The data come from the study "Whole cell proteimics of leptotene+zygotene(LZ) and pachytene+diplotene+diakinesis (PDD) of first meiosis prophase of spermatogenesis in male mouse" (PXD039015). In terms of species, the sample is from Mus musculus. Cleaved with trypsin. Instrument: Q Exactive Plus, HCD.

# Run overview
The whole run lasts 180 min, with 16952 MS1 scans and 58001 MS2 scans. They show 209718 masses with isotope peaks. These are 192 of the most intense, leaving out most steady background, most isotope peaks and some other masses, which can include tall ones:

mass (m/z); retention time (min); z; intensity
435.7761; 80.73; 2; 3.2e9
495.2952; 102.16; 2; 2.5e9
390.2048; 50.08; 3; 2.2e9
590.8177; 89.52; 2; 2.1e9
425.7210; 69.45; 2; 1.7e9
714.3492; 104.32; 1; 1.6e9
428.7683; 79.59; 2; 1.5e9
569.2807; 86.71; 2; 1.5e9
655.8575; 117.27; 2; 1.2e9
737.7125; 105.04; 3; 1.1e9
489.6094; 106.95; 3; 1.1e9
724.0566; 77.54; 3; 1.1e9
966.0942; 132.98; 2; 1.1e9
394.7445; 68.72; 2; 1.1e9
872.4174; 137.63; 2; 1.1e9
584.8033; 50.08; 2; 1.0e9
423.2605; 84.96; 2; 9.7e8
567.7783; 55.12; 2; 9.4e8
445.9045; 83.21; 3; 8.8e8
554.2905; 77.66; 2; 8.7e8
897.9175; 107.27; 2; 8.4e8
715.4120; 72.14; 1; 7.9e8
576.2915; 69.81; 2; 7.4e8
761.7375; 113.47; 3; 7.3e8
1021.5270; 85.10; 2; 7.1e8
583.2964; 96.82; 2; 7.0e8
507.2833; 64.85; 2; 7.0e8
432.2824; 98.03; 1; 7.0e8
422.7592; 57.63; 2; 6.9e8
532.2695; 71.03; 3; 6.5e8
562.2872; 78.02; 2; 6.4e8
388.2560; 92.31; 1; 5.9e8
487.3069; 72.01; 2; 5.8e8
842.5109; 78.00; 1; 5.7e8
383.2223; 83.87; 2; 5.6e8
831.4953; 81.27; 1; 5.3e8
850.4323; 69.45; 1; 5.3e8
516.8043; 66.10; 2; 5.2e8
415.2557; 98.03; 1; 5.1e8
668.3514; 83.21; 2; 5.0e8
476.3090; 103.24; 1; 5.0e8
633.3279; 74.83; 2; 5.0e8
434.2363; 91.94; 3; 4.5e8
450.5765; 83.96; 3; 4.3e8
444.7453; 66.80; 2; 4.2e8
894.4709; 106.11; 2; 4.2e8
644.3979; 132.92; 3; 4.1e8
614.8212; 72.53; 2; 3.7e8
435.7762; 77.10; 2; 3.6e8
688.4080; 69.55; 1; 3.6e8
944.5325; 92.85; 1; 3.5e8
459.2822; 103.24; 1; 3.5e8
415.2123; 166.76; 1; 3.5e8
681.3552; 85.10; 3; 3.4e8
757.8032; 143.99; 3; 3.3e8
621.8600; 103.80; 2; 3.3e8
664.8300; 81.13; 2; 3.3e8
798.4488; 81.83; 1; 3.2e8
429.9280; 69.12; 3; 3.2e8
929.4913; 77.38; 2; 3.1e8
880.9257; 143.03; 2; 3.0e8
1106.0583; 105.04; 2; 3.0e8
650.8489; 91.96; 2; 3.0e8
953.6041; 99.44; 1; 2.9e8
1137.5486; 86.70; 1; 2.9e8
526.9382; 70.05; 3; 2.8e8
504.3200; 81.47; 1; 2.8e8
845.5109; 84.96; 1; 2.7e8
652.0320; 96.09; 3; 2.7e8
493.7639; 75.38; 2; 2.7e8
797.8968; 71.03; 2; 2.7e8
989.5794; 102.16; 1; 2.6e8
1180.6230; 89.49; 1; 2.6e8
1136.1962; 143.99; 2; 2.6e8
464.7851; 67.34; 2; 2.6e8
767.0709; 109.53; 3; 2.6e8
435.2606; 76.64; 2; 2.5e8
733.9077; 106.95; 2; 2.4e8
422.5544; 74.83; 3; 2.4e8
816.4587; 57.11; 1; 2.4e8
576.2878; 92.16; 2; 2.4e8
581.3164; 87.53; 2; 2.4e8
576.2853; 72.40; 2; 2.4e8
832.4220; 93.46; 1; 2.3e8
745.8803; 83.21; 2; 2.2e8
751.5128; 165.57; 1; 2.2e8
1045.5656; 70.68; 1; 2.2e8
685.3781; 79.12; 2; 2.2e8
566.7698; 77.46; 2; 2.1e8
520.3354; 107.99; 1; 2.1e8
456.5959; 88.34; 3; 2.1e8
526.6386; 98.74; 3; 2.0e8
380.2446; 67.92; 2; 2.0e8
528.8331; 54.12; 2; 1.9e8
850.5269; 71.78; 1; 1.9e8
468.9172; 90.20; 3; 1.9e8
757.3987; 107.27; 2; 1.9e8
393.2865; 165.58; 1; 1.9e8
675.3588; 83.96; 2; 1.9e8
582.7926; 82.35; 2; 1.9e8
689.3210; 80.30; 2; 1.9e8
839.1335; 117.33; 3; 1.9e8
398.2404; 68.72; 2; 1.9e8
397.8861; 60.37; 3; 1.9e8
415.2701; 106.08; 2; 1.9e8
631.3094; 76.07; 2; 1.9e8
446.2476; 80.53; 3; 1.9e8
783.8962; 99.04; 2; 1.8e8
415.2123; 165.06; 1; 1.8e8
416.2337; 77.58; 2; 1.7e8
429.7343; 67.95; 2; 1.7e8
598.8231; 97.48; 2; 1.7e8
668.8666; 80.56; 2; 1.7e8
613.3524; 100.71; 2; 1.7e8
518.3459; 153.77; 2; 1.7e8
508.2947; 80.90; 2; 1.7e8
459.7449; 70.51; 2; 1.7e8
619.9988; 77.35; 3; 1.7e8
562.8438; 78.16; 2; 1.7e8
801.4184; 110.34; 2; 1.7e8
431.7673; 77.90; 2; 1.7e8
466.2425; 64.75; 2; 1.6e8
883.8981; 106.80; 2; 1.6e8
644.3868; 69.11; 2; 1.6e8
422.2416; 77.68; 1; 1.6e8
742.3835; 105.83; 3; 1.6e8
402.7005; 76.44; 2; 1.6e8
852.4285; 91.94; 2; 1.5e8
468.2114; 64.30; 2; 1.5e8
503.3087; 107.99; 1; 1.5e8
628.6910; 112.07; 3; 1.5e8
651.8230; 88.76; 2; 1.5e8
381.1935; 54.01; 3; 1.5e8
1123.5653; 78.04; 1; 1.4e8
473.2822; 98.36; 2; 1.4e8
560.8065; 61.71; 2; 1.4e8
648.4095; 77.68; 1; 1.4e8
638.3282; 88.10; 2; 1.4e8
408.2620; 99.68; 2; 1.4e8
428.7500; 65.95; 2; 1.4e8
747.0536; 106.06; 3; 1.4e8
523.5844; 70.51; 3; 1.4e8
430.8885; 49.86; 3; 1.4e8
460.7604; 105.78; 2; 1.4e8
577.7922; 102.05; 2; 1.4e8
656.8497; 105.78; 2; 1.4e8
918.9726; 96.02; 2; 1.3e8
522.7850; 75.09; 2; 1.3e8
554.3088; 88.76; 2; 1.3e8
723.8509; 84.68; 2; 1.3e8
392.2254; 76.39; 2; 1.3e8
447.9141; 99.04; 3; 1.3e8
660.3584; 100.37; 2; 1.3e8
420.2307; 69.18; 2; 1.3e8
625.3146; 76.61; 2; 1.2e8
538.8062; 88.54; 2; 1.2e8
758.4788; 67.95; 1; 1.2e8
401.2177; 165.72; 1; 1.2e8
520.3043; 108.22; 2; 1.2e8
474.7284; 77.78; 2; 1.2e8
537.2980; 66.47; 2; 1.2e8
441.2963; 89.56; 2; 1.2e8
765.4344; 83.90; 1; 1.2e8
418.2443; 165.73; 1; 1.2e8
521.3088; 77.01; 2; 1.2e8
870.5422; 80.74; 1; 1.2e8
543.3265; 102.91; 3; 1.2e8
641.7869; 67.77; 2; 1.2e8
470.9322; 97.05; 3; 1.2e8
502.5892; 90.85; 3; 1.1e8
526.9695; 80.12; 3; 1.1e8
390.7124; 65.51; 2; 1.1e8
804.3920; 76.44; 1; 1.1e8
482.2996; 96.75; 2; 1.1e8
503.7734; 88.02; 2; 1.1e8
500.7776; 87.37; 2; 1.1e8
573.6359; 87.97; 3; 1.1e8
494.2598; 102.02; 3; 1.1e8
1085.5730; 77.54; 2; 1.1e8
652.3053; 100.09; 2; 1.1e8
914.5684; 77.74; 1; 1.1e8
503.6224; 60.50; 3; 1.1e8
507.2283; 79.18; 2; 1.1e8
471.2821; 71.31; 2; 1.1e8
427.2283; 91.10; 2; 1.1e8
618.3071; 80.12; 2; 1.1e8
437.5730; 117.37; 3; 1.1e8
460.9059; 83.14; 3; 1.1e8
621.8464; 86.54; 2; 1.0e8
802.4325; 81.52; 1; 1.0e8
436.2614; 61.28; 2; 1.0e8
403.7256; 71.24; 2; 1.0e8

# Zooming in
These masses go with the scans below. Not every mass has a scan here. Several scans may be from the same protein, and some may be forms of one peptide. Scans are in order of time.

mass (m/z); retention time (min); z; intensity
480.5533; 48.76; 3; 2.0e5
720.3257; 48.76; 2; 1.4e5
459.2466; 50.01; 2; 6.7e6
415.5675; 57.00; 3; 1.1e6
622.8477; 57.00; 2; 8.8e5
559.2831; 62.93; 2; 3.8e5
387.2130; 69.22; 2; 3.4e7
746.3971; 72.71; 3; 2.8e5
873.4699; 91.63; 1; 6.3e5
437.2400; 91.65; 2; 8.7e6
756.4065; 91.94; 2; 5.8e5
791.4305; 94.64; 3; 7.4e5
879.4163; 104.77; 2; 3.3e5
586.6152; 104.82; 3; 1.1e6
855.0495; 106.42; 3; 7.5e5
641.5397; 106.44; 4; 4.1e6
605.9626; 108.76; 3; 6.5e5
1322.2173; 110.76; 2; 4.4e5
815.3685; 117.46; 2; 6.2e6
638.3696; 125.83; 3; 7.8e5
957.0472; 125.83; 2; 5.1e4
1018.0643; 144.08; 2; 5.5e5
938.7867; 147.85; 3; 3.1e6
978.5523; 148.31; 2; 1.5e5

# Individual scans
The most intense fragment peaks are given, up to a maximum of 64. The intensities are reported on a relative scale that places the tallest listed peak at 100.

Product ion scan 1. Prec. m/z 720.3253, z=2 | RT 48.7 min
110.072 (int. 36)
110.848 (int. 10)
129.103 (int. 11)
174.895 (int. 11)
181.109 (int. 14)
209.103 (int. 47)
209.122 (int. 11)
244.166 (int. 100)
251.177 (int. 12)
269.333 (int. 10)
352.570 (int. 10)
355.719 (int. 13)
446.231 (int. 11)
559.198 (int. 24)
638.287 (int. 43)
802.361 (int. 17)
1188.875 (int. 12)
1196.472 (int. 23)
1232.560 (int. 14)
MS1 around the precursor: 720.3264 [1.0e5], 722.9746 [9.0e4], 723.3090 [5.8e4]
Proposed peptide: HANSEVPSGDSDPK (confidence 90%)
Ions assigned: Imm-H (110.07); y1-H2O (129.10); a2 (181.11); b2 (209.10); y2 (244.17); y4 (446.23); int. PSGDSD (559.20); b6 (638.29); y8 (802.36); b12 (1196.47)

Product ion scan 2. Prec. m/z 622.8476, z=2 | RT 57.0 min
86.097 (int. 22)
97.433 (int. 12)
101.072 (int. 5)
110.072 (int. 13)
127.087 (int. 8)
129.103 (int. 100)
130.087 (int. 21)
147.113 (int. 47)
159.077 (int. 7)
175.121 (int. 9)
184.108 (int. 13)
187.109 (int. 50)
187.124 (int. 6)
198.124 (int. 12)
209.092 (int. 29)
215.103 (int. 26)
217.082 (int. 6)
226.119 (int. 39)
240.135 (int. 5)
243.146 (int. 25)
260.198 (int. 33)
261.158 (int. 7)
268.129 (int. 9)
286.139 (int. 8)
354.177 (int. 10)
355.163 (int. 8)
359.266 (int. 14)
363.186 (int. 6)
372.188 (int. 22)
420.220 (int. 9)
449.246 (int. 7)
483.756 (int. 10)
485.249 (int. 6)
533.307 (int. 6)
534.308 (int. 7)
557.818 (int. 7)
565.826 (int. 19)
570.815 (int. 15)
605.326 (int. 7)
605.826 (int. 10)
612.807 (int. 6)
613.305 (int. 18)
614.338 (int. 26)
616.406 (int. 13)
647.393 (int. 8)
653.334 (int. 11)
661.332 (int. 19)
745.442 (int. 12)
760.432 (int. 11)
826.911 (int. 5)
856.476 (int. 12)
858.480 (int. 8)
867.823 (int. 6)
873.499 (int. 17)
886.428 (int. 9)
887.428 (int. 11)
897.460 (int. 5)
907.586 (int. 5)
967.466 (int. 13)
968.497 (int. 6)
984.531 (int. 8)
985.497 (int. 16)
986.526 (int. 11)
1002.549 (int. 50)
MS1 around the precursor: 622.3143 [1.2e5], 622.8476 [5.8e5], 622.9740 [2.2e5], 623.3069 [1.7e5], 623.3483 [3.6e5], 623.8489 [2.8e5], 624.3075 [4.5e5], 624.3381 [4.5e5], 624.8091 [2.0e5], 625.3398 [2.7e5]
Proposed peptide: NKEQEGTVVLK (confidence 99%)
Ions assigned: Imm-L/I (86.10); Imm-Q (101.07); y1-H2O (129.10); y1-NH3 (130.09); y1 (147.11); int. GT (159.08); b2-NH3 (226.12); b2 (243.15); y2 (260.20); b3-H2O (354.18); b3-NH3 (355.16); y3 (359.27); b3 (372.19); y10++ (565.83); parent-NH3++ (614.34); y6 (616.41); y7 (745.44); y8-NH3 (856.48); y8 (873.50); b8 (886.43); y9-H2O (984.53); b9 (985.50); y9 (1002.55)

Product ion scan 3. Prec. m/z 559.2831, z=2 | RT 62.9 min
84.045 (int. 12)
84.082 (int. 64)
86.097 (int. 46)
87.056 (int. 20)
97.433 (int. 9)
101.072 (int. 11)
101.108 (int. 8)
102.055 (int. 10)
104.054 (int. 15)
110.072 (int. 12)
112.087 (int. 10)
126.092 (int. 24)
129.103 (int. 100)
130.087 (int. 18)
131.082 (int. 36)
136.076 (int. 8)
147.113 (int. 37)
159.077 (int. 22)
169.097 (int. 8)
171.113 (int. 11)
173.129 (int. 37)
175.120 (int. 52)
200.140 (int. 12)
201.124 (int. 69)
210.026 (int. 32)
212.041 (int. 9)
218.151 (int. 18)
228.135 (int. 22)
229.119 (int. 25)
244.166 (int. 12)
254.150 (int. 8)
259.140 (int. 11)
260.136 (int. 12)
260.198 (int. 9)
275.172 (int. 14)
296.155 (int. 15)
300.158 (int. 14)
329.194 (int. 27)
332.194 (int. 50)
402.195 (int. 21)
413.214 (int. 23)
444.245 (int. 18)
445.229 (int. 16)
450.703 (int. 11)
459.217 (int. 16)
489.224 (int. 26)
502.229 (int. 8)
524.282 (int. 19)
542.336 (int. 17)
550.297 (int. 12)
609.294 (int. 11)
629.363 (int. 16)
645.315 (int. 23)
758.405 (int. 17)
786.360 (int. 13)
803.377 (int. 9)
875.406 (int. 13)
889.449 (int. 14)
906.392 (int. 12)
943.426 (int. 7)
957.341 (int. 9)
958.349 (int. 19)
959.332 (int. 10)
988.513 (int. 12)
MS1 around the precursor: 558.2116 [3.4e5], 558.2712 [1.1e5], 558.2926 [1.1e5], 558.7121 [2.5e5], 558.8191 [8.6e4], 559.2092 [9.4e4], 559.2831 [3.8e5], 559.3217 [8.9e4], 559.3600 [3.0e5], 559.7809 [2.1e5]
Proposed peptide: DLMEGKPEAK (confidence 99%)
Ions assigned: Imm-E-H2O (84.05); Imm-K-NH3 (84.08); Imm-L/I (86.10); Imm-K (101.11); Imm-E (102.06); Imm-M (104.05); y1-H2O (129.10); y1-NH3 (130.09); y1 (147.11); y2-H2O (200.14); a2 (201.12); y2 (218.15); b2 (229.12); y4 (444.25); y8++ (445.23); y6 (629.36); y7 (758.41); y8 (889.45)

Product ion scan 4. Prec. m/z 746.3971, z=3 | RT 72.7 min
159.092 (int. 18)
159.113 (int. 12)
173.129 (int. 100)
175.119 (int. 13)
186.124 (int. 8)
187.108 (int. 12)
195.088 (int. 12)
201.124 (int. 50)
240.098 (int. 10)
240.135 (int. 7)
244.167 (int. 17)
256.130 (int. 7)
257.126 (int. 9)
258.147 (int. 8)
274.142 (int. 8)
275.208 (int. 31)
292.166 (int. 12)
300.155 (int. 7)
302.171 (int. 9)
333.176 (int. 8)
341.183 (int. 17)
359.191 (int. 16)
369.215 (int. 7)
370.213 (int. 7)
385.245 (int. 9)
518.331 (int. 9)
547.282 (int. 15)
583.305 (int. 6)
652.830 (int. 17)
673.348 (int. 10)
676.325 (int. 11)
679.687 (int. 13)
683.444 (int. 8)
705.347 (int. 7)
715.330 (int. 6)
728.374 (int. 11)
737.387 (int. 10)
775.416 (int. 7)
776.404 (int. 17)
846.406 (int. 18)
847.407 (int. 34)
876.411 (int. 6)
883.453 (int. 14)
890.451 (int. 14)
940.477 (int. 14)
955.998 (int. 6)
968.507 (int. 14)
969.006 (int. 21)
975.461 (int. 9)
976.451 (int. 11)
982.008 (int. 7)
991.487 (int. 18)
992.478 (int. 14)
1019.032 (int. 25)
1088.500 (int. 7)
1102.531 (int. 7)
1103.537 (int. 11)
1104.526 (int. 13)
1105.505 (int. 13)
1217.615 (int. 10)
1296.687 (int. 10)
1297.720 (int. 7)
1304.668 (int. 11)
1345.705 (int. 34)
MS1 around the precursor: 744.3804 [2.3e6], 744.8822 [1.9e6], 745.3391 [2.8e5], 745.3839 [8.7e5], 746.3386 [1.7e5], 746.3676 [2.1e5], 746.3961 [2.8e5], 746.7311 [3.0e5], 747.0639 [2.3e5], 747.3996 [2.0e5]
Proposed peptide: SLTGIEYKPVSATGAEDKDKK (confidence 99%)
Ions assigned: a2 (173.13); y3-NH3++ (187.11); b2 (201.12); int. VSA-H2O (240.14); int. VSA (258.15); y2 (275.21); int. YK (292.17); int. GIE (300.16); b3 (302.17); b4-H2O (341.18); b4 (359.19); int. LTGI (385.25); y4 (518.33); b6-H2O (583.31); y13++ (673.35); y19+++ (679.69); y16++ (883.45); y8 (890.45); y18++ (968.51); y18++ iso1 (969.01); y19++ (1019.03); y13 (1345.71)

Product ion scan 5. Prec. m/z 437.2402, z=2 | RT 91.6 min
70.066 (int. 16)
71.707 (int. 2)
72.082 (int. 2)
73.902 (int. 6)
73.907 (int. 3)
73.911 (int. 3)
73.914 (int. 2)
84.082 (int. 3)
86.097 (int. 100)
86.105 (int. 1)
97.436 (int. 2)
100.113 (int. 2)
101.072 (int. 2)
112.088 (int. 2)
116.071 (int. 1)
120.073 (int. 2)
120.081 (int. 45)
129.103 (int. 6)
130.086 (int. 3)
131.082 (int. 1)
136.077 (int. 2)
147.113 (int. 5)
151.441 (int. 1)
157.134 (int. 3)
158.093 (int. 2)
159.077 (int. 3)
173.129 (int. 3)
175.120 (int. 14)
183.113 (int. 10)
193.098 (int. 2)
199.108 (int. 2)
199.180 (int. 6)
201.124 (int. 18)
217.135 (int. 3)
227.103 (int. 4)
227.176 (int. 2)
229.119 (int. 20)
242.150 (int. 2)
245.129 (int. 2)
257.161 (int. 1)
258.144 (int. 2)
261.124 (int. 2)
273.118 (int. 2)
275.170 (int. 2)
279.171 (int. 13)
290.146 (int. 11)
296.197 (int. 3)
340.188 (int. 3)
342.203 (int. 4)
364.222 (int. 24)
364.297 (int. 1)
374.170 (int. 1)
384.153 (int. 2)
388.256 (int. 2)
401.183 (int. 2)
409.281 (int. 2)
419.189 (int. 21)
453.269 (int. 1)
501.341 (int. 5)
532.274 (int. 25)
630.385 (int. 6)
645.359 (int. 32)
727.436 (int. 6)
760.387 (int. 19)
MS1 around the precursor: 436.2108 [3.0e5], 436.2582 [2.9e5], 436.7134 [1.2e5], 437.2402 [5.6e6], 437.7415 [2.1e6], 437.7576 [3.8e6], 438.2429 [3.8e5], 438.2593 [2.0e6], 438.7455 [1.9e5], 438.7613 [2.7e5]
Proposed peptide: LDLLEDR (confidence 99%)
Ions assigned: Imm-L/I (86.10); Imm-R-NH3 (112.09); y1-NH3 (158.09); y1 (175.12); int. LL-CO (199.18); a2 (201.12); int. LL (227.18); b2 (229.12); y2-NH3 (273.12); y2 (290.15); b3 (342.20); y3-H2O (401.18); y3 (419.19); y4 (532.27); y5 (645.36); y6 (760.39)
Further peaks fit a co-eluting peptide: FPEILQK/2 at m/z 437.76, with y1 (147.11); b2 (245.13); y2 (275.17); b3 (374.17); y3 (388.26); y4 (501.34); y5 (630.39); y6 (727.44)

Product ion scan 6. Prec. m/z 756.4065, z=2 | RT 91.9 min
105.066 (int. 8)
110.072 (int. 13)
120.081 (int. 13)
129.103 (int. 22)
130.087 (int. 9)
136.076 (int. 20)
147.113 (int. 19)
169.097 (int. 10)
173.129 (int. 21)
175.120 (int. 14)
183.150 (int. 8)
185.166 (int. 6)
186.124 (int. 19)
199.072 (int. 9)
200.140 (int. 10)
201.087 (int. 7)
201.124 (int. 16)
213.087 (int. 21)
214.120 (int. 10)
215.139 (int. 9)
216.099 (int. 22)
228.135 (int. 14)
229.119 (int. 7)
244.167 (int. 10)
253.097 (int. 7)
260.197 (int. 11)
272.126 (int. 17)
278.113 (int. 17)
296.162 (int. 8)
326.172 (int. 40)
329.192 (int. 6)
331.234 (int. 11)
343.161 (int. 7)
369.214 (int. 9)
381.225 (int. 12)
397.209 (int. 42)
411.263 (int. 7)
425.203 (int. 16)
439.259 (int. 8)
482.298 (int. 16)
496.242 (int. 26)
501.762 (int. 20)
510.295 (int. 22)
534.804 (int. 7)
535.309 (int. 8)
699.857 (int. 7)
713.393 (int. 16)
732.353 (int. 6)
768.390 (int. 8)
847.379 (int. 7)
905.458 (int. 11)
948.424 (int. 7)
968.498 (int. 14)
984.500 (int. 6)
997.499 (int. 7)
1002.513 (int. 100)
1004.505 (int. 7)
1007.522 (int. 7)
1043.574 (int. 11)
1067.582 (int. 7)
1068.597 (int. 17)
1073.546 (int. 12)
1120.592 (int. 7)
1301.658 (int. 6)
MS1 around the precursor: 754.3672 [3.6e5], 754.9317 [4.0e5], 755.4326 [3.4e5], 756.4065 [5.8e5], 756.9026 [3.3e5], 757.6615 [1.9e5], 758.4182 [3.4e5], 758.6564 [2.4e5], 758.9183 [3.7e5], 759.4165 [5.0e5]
Proposed peptide: IPDLAPPASDSTVTK (confidence 99%)
Ions assigned: y1-H2O (129.10); y1-NH3 (130.09); y1 (147.11); a2 (183.15); b3 (326.17); int. PDLA (397.21); a4 (411.26); b4 (439.26); a5 (482.30); y10++ (501.76); b5 (510.30); y5 (535.31); y14++ (699.86); y9 (905.46); y10-H2O (984.50); y10 (1002.51); y11 (1073.55); y13 (1301.66)

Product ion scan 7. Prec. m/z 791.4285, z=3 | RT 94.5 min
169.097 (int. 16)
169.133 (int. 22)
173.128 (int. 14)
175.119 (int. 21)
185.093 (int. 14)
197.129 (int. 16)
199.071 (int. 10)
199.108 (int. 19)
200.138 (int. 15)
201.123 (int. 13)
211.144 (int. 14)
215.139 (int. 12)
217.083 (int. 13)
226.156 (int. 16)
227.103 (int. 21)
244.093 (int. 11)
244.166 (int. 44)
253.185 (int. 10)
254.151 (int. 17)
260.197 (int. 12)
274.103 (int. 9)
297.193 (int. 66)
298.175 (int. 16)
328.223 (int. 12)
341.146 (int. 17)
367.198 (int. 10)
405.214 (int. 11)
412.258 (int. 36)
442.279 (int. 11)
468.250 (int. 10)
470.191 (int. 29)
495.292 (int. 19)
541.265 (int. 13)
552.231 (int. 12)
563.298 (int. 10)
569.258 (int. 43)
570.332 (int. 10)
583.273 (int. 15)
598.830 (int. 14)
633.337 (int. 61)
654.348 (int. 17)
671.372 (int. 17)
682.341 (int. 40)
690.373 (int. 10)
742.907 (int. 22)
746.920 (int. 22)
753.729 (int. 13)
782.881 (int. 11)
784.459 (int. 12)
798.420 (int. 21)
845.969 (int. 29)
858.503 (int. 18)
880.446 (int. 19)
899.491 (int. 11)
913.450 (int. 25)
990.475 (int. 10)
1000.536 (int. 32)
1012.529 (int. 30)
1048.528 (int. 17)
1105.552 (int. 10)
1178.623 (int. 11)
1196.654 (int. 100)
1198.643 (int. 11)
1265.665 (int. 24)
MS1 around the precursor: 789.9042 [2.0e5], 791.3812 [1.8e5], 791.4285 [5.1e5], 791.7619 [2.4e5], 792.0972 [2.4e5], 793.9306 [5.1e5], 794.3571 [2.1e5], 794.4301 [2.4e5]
Proposed peptide: IPENEVPTPAKPVTDLTSAPAPK (confidence 99%)
Ions assigned: b2 (211.14); y2-H2O (226.16); y2 (244.17); y3-H2O (297.19); y3-NH3 (298.18); int. PEN (341.15); int. PTPA (367.20); y4 (412.26); int. PENE (470.19); int. PTPAK (495.29); int. PENEV (569.26); y6 (570.33); b5 (583.27); y12++ (598.83); y7-NH3 (654.35); y7 (671.37); b6 (682.34); y15++ (746.92); y8 (784.46); y17++ (845.97); b8 (880.45); y9 (899.49); y10 (1000.54); b10 (1048.53); y12-H2O (1178.62); y12 (1196.65)

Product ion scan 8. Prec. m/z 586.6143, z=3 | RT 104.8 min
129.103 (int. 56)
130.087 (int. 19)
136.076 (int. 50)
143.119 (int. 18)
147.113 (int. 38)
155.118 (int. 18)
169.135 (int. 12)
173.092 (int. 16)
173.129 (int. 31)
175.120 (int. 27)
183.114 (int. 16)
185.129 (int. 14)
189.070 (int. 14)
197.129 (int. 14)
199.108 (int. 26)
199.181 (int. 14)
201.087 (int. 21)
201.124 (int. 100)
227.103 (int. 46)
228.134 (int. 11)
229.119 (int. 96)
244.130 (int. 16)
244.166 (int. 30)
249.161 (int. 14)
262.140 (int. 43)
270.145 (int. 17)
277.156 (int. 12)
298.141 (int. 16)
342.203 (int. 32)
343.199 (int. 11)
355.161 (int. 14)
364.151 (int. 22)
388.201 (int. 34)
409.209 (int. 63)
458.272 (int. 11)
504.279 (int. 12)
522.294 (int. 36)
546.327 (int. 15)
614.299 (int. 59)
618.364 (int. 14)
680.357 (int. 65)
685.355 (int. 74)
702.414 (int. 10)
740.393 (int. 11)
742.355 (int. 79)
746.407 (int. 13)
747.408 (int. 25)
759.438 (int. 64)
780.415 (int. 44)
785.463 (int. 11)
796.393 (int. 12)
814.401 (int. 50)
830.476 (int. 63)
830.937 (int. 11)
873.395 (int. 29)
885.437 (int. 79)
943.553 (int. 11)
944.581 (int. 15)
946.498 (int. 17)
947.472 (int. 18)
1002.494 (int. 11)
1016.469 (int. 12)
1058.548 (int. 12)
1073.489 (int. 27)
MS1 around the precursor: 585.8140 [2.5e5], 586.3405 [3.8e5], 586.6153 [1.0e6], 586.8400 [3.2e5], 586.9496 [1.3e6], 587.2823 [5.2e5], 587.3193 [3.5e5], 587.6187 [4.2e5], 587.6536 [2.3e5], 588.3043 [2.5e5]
Proposed peptide: KMGAPEAGMAEYLFDK (confidence 99%)
Ions assigned: y1-H2O (129.10); y1-NH3 (130.09); Imm-Y (136.08); y1 (147.11); y2-H2O (244.13); y2 (262.14); int. APE (298.14); int. GAPE (355.16); int. AEY (364.15); b4 (388.20); y3 (409.21); y4-H2O (504.28); y4 (522.29); b6 (614.30); y5 (685.36); b8 (742.36); y6-H2O (796.39); y6 (814.40); b9 (873.40); y7 (885.44); y8 (1016.47); b11 (1073.49)
Further peaks fit a co-eluting peptide: DLLAGGVAAAVSK/2 at m/z 586.34, with b2 (229.12); b3 (342.20); y6 (546.33); y8 (702.41); y9 (759.44); y10 (830.48); y11 (943.55)

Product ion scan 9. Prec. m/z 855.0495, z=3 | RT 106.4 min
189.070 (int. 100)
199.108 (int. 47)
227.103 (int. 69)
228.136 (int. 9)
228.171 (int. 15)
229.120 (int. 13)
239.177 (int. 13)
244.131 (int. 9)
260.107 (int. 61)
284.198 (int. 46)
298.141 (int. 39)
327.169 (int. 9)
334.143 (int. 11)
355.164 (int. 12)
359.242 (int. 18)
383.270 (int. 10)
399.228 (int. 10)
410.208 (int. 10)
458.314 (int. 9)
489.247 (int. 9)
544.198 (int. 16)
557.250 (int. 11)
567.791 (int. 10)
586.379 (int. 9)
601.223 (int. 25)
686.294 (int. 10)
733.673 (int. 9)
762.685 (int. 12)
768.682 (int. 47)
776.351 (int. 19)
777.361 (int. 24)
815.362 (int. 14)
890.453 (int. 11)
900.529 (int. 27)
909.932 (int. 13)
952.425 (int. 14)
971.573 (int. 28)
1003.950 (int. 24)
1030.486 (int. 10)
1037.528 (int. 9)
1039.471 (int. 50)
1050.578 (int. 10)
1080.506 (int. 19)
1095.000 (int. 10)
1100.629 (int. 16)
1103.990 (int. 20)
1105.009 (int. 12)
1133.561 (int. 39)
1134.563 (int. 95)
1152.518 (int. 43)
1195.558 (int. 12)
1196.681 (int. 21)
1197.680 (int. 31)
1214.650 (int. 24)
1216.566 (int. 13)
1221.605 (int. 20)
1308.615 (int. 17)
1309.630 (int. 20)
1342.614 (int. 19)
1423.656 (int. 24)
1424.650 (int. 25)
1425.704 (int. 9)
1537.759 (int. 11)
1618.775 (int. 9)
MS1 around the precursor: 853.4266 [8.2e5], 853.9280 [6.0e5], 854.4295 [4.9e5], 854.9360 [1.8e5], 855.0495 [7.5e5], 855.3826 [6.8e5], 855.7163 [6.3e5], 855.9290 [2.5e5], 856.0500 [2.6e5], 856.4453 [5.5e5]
Proposed peptide: MGAPEAGMAEYLFDKHTLGHGDES (confidence 99%)
Ions assigned: b2 (189.07); b3 (260.11); int. APE (298.14); int. GAPE (355.16); y5 (544.20); y6 (601.22); y21+++ (768.68); y8 (815.36); y16++ (909.93); y9 (952.43); y18++ (1003.95); y19++ (1039.47); y10 (1080.51); y20-H2O++ (1095.00); y20++ (1103.99); y21++ (1152.52); y23++ (1216.57); y12 (1342.61); y14 (1618.78)
Further peaks fit a co-eluting peptide: GEFYNEASNLQVAIR/2 at m/z 855.93, with b3 (334.14); y3 (359.24); y8 (900.53); y11 (1214.65); b13 (1423.66)

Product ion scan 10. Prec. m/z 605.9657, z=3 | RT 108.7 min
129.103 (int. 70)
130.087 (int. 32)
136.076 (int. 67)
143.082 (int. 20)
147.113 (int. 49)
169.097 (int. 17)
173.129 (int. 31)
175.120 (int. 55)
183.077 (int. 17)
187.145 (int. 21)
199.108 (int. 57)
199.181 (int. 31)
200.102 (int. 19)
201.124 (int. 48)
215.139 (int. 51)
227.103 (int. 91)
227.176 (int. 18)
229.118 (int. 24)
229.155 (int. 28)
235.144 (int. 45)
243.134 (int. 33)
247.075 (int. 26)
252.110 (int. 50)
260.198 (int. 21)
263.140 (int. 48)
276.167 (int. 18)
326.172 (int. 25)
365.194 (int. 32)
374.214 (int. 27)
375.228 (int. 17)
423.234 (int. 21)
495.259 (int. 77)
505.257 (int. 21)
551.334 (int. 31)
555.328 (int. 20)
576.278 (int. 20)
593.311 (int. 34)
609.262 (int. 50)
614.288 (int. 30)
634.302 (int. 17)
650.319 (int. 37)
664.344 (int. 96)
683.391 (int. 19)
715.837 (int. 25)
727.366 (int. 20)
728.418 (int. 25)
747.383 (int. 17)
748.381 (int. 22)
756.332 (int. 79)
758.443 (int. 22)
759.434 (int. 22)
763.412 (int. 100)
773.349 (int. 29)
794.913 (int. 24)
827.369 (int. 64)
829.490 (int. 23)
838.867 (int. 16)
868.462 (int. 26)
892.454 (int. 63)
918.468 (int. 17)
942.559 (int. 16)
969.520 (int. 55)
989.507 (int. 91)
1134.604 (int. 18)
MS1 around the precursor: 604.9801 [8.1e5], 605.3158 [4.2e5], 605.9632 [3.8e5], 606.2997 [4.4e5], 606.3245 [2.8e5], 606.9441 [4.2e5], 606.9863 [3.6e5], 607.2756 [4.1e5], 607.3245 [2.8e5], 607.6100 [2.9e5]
Proposed peptide: NHIEDFAPEVAW(+31.99)VTR (confidence 90%)
Ions assigned: y1 (175.12); b2 (252.11); y2 (276.17); int. PEV (326.17); b3 (365.19); y8++ (495.26); y4-NH3 (576.28); y4 (593.31); b5 (609.26); y5 (664.34); b6 (756.33); y6 (763.41); b7 (827.37); y7 (892.45); y8 (989.51)

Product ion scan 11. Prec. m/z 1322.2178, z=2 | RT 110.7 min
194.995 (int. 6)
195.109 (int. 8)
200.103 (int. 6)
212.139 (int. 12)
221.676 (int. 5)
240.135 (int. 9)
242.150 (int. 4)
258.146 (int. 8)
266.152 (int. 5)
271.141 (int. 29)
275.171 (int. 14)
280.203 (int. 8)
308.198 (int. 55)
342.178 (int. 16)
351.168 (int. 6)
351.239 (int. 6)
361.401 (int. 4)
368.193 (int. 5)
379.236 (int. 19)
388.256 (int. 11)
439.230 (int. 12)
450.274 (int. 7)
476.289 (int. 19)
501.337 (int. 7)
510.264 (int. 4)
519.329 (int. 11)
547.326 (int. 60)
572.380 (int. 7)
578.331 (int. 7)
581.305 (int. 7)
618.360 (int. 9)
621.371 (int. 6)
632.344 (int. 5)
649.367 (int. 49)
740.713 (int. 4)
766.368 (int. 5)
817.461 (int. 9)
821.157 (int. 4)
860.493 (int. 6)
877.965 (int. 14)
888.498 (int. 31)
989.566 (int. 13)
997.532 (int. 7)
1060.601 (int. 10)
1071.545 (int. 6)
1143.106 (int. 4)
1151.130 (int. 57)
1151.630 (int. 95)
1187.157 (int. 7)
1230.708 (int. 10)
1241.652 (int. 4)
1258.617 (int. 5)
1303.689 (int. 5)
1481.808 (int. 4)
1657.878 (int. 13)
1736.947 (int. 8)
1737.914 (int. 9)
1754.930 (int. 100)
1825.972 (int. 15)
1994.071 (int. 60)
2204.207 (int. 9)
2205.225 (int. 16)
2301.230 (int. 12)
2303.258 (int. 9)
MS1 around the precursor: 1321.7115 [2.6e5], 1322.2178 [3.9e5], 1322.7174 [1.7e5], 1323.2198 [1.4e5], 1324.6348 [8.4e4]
Proposed peptide: unassigned

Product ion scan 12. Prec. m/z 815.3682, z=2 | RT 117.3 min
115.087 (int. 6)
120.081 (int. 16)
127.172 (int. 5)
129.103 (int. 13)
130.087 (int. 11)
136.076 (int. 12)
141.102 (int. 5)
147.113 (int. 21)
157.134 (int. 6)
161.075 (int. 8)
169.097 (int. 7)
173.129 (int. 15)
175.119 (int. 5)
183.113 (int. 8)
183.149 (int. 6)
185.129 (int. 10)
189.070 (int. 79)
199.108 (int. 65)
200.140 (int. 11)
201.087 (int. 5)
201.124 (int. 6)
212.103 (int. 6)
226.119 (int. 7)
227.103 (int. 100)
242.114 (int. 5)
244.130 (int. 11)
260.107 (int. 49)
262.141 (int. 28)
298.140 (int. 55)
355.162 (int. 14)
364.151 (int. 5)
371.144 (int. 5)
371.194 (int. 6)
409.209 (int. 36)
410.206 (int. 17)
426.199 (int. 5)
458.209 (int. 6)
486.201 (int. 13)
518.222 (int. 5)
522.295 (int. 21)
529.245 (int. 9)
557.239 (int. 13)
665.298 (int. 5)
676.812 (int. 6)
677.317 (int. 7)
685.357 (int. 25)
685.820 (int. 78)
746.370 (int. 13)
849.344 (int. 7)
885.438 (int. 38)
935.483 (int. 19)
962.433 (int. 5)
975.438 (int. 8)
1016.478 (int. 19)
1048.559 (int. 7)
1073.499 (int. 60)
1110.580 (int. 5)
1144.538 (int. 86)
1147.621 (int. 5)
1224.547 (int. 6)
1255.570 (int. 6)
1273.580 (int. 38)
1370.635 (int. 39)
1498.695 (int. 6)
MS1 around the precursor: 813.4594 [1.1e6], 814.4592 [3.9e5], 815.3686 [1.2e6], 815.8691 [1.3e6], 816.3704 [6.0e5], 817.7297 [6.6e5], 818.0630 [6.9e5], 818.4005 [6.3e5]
Against scan 8, the neutral mass is about 128.10 Da lighter. Shared peaks include scan 8's y1, y2, y3, y4, y5, y7 and y8. Shifted by that mass: scan 8's b4 to 260.11 (b3 here), b6 to 486.20 (b5 here).
Proposed peptide: MGAPEAGMAEYLFDK (confidence 99%)
Ions assigned: Imm-F (120.08); y1-H2O (129.10); y1-NH3 (130.09); Imm-Y (136.08); int. AP-CO (141.10); y1 (147.11); a2 (161.08); int. AP (169.10); b2 (189.07); int. PE-CO (199.11); int. EA (201.09); int. GAP (226.12); int. PE (227.10); y2-H2O (244.13); b3 (260.11); y2 (262.14); int. APE (298.14); int. GAPE (355.16); int. AEY (364.15); y3 (409.21); a5 (458.21); b5 (486.20); y4 (522.30); a6 (529.25); b6 (557.24); y12-H2O++ (676.81); y12-H2O++ iso1 (677.32); y5 (685.36); y12++ (685.82); y7 (885.44); y8 (1016.48); y9 (1073.50); y10 (1144.54); y11-H2O (1255.57); y11 (1273.58); y12 (1370.64); y14 (1498.70)

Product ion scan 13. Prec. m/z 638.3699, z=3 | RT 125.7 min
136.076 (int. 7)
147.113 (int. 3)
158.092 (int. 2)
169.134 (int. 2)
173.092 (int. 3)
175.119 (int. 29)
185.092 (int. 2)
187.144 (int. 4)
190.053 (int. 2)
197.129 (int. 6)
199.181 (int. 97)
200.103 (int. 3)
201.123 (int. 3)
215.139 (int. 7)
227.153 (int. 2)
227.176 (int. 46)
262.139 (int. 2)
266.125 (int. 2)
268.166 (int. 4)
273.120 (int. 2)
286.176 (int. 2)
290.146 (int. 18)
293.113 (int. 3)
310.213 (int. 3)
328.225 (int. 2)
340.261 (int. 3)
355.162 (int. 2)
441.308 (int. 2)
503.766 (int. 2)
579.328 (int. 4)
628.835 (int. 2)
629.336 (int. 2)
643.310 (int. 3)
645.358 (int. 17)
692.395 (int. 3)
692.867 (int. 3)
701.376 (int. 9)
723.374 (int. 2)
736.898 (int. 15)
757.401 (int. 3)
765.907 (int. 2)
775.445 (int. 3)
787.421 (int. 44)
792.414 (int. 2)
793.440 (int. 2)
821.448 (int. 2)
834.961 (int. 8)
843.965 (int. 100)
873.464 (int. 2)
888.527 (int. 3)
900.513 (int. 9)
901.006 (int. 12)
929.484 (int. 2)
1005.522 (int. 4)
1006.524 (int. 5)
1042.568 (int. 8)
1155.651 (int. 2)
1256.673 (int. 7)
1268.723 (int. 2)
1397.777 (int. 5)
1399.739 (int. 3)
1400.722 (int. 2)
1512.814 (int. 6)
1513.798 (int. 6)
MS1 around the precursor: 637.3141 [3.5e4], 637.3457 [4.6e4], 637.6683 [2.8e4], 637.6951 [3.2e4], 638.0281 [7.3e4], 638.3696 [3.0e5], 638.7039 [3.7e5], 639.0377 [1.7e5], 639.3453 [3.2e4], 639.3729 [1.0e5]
Relative to scan 5, this peptide measures about 1039.62 Da heavier. Shared peaks include scan 5's y1, y2 and y5.
Proposed peptide: IILTAQPFRLDLLEDR (confidence 99%)
Ions assigned: y1-NH3 (158.09); int. TA (173.09); y1 (175.12); int. LT-CO (187.14); int. LT-H2O (197.13); a2 (199.18); int. AQ (200.10); int. LT (215.14); b2 (227.18); int. LTA-H2O (268.17); y2-NH3 (273.12); int. LTA (286.18); y2 (290.15); int. ILT-H2O (310.21); int. ILT (328.23); b3 (340.26); b4 (441.31); y10-NH3++ (628.84); y10-NH3++ iso1 (629.34); y5 (645.36); y11-NH3++ (692.87); y11++ (701.38); y12++ (736.90); y13++ (787.42); y14-H2O++ (834.96); y14++ (843.97); y7 (873.46); y15++ (900.51); y15++ iso1 (901.01); y10-NH3 (1256.67)

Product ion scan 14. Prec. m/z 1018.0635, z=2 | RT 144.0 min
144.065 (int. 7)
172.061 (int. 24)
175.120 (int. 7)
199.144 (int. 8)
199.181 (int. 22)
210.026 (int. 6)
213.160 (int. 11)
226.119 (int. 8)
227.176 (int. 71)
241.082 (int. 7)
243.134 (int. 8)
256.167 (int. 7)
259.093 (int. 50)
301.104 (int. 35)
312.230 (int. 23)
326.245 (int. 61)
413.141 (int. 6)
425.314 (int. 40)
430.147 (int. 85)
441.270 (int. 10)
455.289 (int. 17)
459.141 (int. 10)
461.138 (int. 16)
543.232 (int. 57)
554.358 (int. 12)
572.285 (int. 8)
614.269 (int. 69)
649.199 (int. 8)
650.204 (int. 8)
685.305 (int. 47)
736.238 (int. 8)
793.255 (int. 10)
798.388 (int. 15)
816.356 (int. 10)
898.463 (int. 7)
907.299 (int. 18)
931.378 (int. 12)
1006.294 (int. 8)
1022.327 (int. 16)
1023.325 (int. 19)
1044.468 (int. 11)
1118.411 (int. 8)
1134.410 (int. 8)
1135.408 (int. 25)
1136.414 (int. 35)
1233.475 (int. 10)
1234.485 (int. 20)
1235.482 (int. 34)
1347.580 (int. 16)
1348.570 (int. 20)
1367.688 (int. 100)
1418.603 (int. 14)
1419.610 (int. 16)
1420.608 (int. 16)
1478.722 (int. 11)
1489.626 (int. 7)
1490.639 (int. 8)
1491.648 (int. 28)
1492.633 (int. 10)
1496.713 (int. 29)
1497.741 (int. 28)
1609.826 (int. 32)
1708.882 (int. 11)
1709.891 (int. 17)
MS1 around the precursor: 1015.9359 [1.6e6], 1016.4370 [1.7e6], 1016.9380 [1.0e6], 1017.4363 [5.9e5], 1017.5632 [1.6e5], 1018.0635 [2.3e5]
Proposed peptide: not identified

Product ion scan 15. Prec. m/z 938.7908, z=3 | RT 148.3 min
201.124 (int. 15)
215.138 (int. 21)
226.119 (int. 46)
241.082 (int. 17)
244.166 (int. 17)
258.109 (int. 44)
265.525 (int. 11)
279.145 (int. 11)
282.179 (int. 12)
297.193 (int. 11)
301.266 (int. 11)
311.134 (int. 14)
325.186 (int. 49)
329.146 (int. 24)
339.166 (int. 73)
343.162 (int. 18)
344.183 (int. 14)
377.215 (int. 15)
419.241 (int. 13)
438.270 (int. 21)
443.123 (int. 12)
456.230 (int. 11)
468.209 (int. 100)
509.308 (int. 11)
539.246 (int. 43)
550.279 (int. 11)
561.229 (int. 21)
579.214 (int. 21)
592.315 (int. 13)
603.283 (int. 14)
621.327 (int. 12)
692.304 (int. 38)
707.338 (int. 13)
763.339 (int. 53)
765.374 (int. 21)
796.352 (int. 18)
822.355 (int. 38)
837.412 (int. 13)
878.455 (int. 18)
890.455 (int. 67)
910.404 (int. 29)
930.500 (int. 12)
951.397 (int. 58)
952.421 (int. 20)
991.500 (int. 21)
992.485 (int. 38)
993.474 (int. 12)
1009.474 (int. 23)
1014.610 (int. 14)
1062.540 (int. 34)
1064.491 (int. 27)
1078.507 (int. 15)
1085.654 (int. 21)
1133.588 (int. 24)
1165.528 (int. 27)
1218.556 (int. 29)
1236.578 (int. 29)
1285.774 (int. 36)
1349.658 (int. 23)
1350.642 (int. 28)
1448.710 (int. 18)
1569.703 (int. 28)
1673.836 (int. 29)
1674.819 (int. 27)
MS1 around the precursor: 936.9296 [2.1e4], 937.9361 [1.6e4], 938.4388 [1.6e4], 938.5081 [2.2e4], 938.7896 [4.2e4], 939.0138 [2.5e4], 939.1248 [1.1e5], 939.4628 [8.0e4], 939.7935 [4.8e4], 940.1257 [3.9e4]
Proposed peptide: (-17.03)-QVQEAQETLMPQVLATLEDDSQTTR (confidence 99%)
Ions assigned: int. QEA-H2O (311.13); int. PQV (325.19); int. QEA (329.15); b3 (339.17); int. ETL (344.18); y3 (377.22); int. PQVL (438.27); int. MPQV (456.23); b4 (468.21); int. PQVLA (509.31); b5 (539.25); y5 (592.32); y6 (707.34); b7 (796.35); y7 (822.36); y15++ (837.41); y8 (951.40); b9-H2O (992.49); y9 (1064.49); y10 (1165.53); y11-H2O (1218.56); y11 (1236.58); y12 (1349.66); y13 (1448.71); y15 (1673.84)

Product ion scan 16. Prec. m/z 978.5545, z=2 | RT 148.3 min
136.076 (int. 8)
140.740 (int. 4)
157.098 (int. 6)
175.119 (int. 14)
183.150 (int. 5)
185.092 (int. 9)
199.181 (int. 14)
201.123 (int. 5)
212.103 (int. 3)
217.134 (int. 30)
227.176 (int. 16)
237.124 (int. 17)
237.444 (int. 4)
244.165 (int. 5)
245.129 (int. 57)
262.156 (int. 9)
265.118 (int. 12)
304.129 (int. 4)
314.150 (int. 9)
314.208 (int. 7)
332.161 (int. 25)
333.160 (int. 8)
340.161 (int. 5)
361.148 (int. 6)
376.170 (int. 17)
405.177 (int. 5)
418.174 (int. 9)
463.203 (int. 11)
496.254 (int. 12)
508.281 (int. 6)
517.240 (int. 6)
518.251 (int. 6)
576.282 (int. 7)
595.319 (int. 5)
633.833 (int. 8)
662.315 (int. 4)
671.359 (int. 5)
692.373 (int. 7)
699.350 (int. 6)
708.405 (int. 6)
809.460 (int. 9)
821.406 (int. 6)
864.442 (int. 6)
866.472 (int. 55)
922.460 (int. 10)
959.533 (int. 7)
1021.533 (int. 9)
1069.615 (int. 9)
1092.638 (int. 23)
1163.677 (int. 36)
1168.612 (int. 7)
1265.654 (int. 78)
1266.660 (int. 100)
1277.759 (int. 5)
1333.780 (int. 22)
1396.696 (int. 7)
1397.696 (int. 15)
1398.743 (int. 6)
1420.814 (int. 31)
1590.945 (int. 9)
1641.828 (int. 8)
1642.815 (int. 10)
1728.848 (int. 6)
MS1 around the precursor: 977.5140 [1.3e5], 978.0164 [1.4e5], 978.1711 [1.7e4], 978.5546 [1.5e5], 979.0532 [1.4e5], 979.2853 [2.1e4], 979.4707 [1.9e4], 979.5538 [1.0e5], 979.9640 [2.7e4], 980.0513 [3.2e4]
Proposed peptide: TYTGLSGLALLGTIVSAYR (confidence 90%)
Ions assigned: Imm-Y (136.08); y1 (175.12); a2 (237.12); b2 (265.12); b4-H2O (405.18); y4 (496.25); y5 (595.32); b7-H2O (662.32); y6 (708.41); y7 (809.46); b9 (864.44); y8 (866.47); y10 (1092.64); y11 (1163.68); y13 (1333.78); y14 (1420.81)
Further peaks fit a co-eluting peptide: LLSPFMPFVTEELFQR/2 at m/z 977.52, with b2 (227.18); b3 (314.21); y5 (692.37); y7 (922.46); y8 (1021.53); y10 (1265.65); y11 (1396.70)

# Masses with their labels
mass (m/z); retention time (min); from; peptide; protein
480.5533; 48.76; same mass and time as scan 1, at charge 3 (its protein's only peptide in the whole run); HANSEVPSGDSDPK; Zfp217 (rests on one peptide)
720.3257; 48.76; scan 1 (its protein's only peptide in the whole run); HANSEVPSGDSDPK; Zfp217 (rests on one peptide)
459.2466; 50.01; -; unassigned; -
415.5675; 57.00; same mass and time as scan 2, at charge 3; NKEQEGTVVLK; Itsn1
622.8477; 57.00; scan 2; NKEQEGTVVLK; Itsn1
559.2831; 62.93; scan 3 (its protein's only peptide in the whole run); DLMEGKPEAK; Cox19 (rests on one peptide)
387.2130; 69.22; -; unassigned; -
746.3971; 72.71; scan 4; SLTGIEYKPVSATGAEDKDKK; Eprs1
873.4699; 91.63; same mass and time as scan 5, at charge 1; LDLLEDR; Ganab
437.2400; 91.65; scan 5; LDLLEDR; Ganab
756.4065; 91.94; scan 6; IPDLAPPASDSTVTK; Pkn2
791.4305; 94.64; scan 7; IPENEVPTPAKPVTDLTSAPAPK; Itsn1
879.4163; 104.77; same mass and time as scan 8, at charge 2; KMGAPEAGMAEYLFDK; Fth1
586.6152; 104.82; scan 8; KMGAPEAGMAEYLFDK; Fth1
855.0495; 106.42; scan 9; MGAPEAGMAEYLFDKHTLGHGDES; Fth1
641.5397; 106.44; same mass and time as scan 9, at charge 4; MGAPEAGMAEYLFDKHTLGHGDES; Fth1
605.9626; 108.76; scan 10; NHIEDFAPEVAW(+31.99)VTR; Eprs1
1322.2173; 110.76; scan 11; unassigned; -
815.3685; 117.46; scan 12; MGAPEAGMAEYLFDK; Fth1
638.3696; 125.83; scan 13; IILTAQPFRLDLLEDR; Ganab
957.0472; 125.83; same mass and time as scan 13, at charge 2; IILTAQPFRLDLLEDR; Ganab
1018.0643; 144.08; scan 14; unassigned; -
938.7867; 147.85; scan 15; (-17.03)-QVQEAQETLMPQVLATLEDDSQTTR; Dnaaf5
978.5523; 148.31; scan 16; TYTGLSGLALLGTIVSAYR; Amfr

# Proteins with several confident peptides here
- Scans 2 and 7: 2 peptides of Intersectin-1 (Itsn1, Q9Z0R4). These scans cover residues 461-471 and 797-819 of its 1714 residues.
- Scans 4 and 10: 2 peptides of Bifunctional glutamate/proline--tRNA ligase (Eprs1, Q8CGC7). These scans cover residues 944-964 and 1092-1106 of its 1512 residues.
- Scans 5 and 13: 2 peptides of Neutral alpha-glucosidase AB (Ganab, Q8BHN3). These scans cover residues 149-164 of its 944 residues.
- Scans 8, 9 and 12: 3 peptides of Ferritin heavy chain (Fth1, P09528). These scans cover residues 158-182 of its 182 residues.